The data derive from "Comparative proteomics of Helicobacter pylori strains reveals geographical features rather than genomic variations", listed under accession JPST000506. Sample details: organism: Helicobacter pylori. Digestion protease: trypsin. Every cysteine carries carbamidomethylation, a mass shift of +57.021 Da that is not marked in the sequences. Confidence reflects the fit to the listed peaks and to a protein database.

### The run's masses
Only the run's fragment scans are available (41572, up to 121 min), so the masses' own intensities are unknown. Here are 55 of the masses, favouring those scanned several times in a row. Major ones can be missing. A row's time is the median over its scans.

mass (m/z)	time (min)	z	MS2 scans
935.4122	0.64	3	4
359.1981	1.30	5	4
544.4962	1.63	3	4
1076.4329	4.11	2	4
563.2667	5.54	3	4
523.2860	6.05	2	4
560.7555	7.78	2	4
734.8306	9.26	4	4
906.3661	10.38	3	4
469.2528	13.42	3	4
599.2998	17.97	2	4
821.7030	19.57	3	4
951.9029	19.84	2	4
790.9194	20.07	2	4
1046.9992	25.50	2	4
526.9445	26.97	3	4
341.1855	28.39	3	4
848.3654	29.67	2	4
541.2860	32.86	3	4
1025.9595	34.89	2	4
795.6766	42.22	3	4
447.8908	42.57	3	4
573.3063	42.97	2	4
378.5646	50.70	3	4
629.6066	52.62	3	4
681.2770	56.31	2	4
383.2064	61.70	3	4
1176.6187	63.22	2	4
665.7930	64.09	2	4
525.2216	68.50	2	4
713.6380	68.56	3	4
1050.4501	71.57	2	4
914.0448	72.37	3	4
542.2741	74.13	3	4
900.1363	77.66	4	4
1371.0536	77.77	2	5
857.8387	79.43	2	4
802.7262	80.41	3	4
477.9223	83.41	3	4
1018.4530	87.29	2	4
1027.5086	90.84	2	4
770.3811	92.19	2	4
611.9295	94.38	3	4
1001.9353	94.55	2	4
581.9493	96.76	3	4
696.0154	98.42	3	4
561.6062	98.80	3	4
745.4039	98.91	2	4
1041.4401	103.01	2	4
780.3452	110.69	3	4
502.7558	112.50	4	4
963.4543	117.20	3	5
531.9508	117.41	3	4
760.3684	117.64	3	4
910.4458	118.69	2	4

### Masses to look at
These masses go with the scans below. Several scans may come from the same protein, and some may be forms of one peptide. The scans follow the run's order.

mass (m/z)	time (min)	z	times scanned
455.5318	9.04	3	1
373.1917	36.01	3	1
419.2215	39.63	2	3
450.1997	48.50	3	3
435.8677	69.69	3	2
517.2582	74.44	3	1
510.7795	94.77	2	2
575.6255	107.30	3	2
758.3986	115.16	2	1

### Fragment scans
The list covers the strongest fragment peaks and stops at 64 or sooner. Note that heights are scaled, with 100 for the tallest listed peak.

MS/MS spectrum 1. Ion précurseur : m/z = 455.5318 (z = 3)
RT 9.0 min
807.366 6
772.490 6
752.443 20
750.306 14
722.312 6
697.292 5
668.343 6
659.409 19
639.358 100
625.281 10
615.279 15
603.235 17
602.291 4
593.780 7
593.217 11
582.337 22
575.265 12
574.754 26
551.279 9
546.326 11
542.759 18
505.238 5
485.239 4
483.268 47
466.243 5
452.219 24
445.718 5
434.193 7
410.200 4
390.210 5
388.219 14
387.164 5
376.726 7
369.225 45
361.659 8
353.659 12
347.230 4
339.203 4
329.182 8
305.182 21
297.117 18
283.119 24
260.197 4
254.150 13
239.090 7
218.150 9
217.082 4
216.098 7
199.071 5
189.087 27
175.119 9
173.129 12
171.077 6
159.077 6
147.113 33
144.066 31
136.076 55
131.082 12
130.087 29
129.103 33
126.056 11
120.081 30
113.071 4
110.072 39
Candidates, best first:
#1 DTDRDFYM(+15.99)SAK [firm]
Assigned peaks:
120.081 imm(F)
129.103 y1-H2O
130.087 y1-NH3
136.076 imm(Y)
147.113 y1
189.087 a2
199.071 b2-H2O
217.082 b2
218.150 y2
305.182 y3
387.164 int DRD
388.219 y4-CH4SO
452.219 y4
542.759 y9-CH4SO++
551.279 y5-CH4SO
574.754 y9++
603.235 b5
615.279 y5
625.281 y10++
722.312 a6
750.306 b6
Probable second peptide in the scan: HSCAHLLAQSLK, charge 3, m/z 455.58; its peaks: y2 260.197, y3 347.230, y5 546.326, y6 659.409, y7 772.490

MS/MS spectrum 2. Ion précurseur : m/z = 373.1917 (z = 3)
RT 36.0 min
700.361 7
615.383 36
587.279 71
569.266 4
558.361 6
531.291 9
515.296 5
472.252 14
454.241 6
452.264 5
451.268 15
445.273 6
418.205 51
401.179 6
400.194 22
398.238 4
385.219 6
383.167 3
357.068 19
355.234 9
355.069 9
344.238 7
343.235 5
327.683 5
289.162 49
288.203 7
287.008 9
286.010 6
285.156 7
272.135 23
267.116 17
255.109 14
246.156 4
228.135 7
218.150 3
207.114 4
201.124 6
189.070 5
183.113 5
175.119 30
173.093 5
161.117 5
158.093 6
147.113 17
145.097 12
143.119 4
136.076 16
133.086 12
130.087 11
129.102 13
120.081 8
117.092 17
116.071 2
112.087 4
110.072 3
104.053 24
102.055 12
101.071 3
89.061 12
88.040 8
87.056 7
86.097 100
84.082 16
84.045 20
Candidates, best first:
#1 DRLSDLENR [firm]
Assigned peaks:
84.045 imm(E-H2O)
86.097 imm(L/I)
87.056 imm(N)
88.040 a1
102.055 imm(E)
112.087 imm(R-NH3)
158.093 y1-NH3
175.119 y1
183.113 int LS-H2O
201.124 int LS
255.109 b2-NH3
272.135 b2
289.162 y2
385.219 b3
400.194 y3-H2O
401.179 y3-NH3
418.205 y3
454.241 b4-H2O
472.252 b4
531.291 y4
569.266 b5-H2O
587.279 b5
700.361 b6

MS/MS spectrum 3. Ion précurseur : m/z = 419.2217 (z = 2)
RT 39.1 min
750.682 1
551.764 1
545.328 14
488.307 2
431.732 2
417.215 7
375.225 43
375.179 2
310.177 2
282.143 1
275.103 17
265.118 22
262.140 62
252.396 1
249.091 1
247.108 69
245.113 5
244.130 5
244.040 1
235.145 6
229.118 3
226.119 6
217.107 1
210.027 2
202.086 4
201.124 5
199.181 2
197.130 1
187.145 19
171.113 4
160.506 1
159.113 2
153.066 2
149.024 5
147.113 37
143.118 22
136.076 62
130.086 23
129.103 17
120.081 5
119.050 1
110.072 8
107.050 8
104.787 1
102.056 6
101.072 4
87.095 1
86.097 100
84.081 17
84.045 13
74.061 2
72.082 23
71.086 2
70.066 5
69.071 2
Candidates, best first:
#1 EYGLIDK [good]
Assigned peaks:
84.045 imm(E-H2O)
84.081 imm(K-NH3)
86.097 imm(L/I)
102.056 a1
129.103 y1-H2O
130.086 y1-NH3
136.076 imm(Y)
143.118 int GL-CO
147.113 y1
171.113 int GL
201.124 int ID-CO
229.118 int ID
244.130 y2-H2O
245.113 y2-NH3
262.140 y2
265.118 a2
275.103 b2-H2O
375.225 y3
488.307 y4
545.328 y5

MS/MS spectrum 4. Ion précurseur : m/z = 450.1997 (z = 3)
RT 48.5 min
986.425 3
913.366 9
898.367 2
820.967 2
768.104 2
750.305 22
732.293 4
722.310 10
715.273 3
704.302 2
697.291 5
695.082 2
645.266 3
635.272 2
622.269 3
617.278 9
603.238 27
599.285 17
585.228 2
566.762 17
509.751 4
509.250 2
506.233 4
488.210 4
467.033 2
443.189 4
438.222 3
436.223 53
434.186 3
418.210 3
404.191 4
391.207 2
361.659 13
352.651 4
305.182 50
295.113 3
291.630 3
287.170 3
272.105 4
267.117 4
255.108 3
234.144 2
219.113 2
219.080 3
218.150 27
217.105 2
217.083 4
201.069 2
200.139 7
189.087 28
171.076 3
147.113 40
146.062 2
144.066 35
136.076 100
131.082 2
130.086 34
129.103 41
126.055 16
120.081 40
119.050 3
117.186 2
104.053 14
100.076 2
Compared with scan 1, this peptide measures about 16.00 Da lighter. Recurring here: that scan's b2, b5, b6, y1, y2 and y3. Moved by the same mass, divided by the ion's charge: that scan's y4 to 436.223, y5 to 599.285, y9++ to 566.762, y10++ to 617.278.
Candidates, best first:
#1 DTDRDFYMSAK [firm]
Assigned peaks:
104.053 imm(M)
120.081 imm(F)
129.103 y1-H2O
130.086 y1-NH3
136.076 imm(Y)
147.113 y1
189.087 a2
200.139 y2-H2O
201.069 int MS-H2O
217.083 b2
218.150 y2
219.080 int MS
267.117 int YM-CO
287.170 y3-H2O
291.630 y5-NH3++
295.113 int YM
305.182 y3
418.210 y4-H2O
436.223 y4
488.210 b4
509.250 y8++
566.762 y9++
585.228 b5-H2O
599.285 y5
603.238 b5
617.278 y10++
722.310 a6
732.293 b6-H2O
750.305 b6
913.366 b7

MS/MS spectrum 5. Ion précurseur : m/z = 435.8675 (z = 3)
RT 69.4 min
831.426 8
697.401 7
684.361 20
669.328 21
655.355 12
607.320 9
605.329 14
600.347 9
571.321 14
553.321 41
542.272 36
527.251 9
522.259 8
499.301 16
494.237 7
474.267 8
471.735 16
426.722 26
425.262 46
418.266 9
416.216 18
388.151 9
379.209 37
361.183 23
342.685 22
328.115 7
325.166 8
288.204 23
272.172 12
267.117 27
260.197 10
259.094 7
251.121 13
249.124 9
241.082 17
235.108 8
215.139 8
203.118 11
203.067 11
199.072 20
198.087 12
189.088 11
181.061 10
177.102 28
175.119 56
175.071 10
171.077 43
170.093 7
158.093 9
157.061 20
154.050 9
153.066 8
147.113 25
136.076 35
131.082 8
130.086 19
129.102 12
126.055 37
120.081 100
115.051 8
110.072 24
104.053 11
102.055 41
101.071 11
Candidates, best first:
#1 ESEEFMQHLR [firm]
Assigned peaks:
101.071 imm(Q)
102.055 a1
104.053 imm(M)
110.072 imm(H)
120.081 imm(F)
158.093 y1-NH3
175.119 y1
189.088 a2
199.072 b2-H2O
288.204 y2
328.115 b3-H2O
342.685 y5++
379.209 int QHL
416.216 y6++
425.262 y3
471.735 y7-H2O++
553.321 y4
684.361 y5
831.426 y6

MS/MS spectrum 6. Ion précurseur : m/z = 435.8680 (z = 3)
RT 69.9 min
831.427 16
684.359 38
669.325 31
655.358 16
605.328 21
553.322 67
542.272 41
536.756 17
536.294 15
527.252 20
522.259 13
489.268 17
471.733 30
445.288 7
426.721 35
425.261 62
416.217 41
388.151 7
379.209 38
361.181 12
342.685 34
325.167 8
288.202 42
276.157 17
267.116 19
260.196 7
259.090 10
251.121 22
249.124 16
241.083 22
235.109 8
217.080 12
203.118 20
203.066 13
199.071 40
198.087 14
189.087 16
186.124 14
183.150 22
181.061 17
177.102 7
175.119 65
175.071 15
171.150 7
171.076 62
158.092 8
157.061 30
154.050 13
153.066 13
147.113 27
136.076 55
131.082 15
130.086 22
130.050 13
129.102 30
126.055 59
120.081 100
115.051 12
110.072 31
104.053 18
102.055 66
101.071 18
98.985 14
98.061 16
Same precursor as scan 5. The peaks in common include that scan's y1, y2, y3, y4, y5, y5++, y6 and y6++.
Candidates, best first:
#1 ESEEFMQHLR [firm]
Assigned peaks:
101.071 imm(Q)
102.055 a1
104.053 imm(M)
110.072 imm(H)
120.081 imm(F)
158.092 y1-NH3
175.119 y1
189.087 a2
199.071 b2-H2O
217.080 b2
241.083 int EE-H2O
259.090 int EE
288.202 y2
342.685 y5++
379.209 int QHL
416.217 y6++
425.261 y3
471.733 y7-H2O++
536.294 y4-NH3
553.322 y4
684.359 y5
831.427 y6

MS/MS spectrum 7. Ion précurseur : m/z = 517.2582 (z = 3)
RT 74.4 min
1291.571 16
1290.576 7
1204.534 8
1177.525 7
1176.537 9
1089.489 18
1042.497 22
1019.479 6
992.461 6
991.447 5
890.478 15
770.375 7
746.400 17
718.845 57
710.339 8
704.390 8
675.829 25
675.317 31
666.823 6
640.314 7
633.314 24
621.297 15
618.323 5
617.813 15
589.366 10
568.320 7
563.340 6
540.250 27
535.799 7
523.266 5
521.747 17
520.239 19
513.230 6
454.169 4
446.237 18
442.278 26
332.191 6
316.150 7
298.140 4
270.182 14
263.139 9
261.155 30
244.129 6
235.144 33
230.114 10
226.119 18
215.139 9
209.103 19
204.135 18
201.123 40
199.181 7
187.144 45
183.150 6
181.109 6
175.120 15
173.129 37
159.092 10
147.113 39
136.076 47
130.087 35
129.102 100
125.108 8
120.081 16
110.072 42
Candidates, best first:
#1 LSDLENRFENANK [firm]
Assigned peaks:
120.081 imm(F)
129.102 y1-H2O
130.087 y1-NH3
147.113 y1
173.129 a2
201.123 b2
244.129 y2-NH3
261.155 y2
298.140 b3-H2O
316.150 b3
332.191 y3
446.237 y4
617.813 y10++
718.845 y12++

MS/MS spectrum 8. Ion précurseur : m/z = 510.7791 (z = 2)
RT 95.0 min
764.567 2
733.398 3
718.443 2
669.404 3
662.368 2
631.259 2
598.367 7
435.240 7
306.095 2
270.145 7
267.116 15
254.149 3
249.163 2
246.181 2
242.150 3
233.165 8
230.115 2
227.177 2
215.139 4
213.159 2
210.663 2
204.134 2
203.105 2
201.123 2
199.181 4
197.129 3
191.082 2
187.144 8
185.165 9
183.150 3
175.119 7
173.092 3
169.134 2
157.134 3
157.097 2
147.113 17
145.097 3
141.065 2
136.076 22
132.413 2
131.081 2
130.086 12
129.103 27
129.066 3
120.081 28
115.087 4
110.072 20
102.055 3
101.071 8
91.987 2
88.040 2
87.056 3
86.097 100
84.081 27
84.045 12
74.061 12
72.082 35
Candidates, best first:
#1 SSIANLIM(+15.99)R [tentative]
#2 SSIANIIM(+15.99)R [tentative]
Leucine and isoleucine cannot be told apart here.
Assigned peaks, taking the likeliest candidate:
86.097 imm(L/I)
87.056 imm(N)
175.119 y1
270.145 b3-H2O
435.240 y3
598.367 y5-CH4SO
662.368 y5
669.404 y6-CH4SO
733.398 y6

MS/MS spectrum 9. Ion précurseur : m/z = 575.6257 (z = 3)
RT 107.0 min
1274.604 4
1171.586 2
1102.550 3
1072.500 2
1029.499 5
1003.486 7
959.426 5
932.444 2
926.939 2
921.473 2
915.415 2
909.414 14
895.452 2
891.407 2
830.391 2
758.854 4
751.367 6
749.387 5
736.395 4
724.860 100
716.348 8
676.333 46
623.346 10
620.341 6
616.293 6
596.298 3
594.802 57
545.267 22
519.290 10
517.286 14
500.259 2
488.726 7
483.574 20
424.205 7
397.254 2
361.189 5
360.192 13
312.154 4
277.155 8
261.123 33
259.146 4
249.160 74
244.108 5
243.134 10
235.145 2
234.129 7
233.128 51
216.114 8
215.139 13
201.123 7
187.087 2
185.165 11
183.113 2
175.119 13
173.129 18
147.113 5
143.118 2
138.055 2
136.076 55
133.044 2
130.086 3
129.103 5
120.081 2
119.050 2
Candidates, best first:
#1 YIPYVIENTDRGER [firm]
Assigned peaks:
136.076 imm(Y)
175.119 y1
215.139 int IE-CO
233.128 int PY-CO
234.129 int PY-CO iso1
243.134 int IE
249.160 a2
259.146 y4++
261.123 int PY
277.155 b2
360.192 int PYV
424.205 y7++
483.574 y12+++
488.726 y8++
500.259 y4-NH3
517.286 y4
545.267 y9++
594.802 y10++
676.333 y11++
716.348 y12-NH3++
724.860 y12++
959.426 y8-NH3
1072.500 y9-NH3

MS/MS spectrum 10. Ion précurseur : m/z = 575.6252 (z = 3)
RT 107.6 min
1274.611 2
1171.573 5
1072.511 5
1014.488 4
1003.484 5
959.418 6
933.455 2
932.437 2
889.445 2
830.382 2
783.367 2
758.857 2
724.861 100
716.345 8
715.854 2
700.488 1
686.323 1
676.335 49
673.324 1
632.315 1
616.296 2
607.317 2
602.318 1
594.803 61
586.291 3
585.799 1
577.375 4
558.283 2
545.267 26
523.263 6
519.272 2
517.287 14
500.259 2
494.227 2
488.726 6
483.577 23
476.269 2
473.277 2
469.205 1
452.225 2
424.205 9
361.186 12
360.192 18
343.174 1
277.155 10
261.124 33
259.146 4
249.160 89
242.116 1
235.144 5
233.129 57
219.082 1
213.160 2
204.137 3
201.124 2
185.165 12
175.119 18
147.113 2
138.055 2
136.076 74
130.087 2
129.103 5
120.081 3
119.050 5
Same precursor as scan 9. The peaks in common include scan 9's y4++, y7++, y8++, y9++, y10++, y11++, y12++ and y12+++.
Candidates, best first:
#1 YIPYVIENTDRGER [firm]
Assigned peaks:
136.076 imm(Y)
175.119 y1
185.165 int VI-CO
213.160 int VI
233.129 int PY-CO
249.160 a2
259.146 y4++
261.124 int PY
277.155 b2
343.174 y3-H2O
360.192 int PYV
361.186 y3
424.205 y7++
473.277 int IPYV
483.577 y12+++
488.726 y8++
500.259 y4-NH3
517.287 y4
545.267 y9++
585.799 y10-H2O++
586.291 y10-NH3++
594.803 y10++
602.318 int PYVIE
632.315 y5
676.335 y11++
715.854 y12-H2O++
724.861 y12++
830.382 y7-NH3
959.418 y8-NH3
1072.511 y9-NH3
1171.573 y10-NH3

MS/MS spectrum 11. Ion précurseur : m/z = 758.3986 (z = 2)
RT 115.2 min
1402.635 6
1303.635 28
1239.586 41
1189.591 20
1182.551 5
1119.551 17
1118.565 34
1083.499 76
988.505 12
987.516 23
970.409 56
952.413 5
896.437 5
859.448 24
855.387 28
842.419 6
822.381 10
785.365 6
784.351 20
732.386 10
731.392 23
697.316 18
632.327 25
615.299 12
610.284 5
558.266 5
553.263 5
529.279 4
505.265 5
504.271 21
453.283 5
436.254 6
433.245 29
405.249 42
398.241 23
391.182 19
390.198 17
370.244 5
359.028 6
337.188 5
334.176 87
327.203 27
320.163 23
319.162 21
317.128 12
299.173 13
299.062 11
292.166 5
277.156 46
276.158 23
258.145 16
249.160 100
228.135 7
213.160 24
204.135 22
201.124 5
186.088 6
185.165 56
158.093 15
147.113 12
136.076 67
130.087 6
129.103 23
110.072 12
Candidates, best first:
#1 VLNAMQQVQLDEK [firm]
Assigned peaks:
129.103 y1-H2O
130.087 y1-NH3
147.113 y1
185.165 a2
213.160 b2
258.145 y2-H2O
276.158 y2
299.173 int LNA
317.128 int NAM
327.203 b3
370.244 a4
391.182 y3
398.241 b4
504.271 y4
529.279 b5
615.299 y5-NH3
632.327 y5
731.392 y6
842.419 y7-NH3
859.448 y7
987.516 y8
1118.565 y9
1189.591 y10
1303.635 y11

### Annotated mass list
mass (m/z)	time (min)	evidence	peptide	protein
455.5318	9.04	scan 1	DTDRDFYM(+15.99)SAK	clpP
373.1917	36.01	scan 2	DRLSDLENR	PZ8b (A0AAE5P049)
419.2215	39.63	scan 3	EYGLIDK	clpP
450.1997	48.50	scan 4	DTDRDFYMSAK	clpP
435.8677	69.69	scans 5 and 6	ESEEFMQHLR	ABC transporter ATP-binding protein (A0A7K1NYK4)
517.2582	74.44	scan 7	LSDLENRFENANK	PZ8b (A0AAE5P049)
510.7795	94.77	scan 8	SSIANLIM(+15.99)R (I or L uncertain)	ABC transporter ATP-binding protein (A0A7K1NYK4)
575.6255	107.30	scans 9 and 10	YIPYVIENTDRGER	clpP
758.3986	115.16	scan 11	VLNAMQQVQLDEK	ABC transporter ATP-binding protein (A0A7K1NYK4)

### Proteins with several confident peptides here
- Scans 1, 3, 4, 9 and 10: 3 peptides of ATP-dependent Clp protease proteolytic subunit (clpP, P56156). These scans cover residues 4-17, 169-179 and 183-189 of its 196 residues.
- Scans 2 and 7: 2 peptides of PZ8b (BB406_05535, A0AAE5P049). These scans cover residues 9-23 of its 94 residues.
- Scans 5, 6, 8 and 11: 3 peptides of ABC transporter ATP-binding protein (F7218_00745, A0A7K1NYK4). These scans cover residues 41-49, 71-80 and 125-137 of its 516 residues.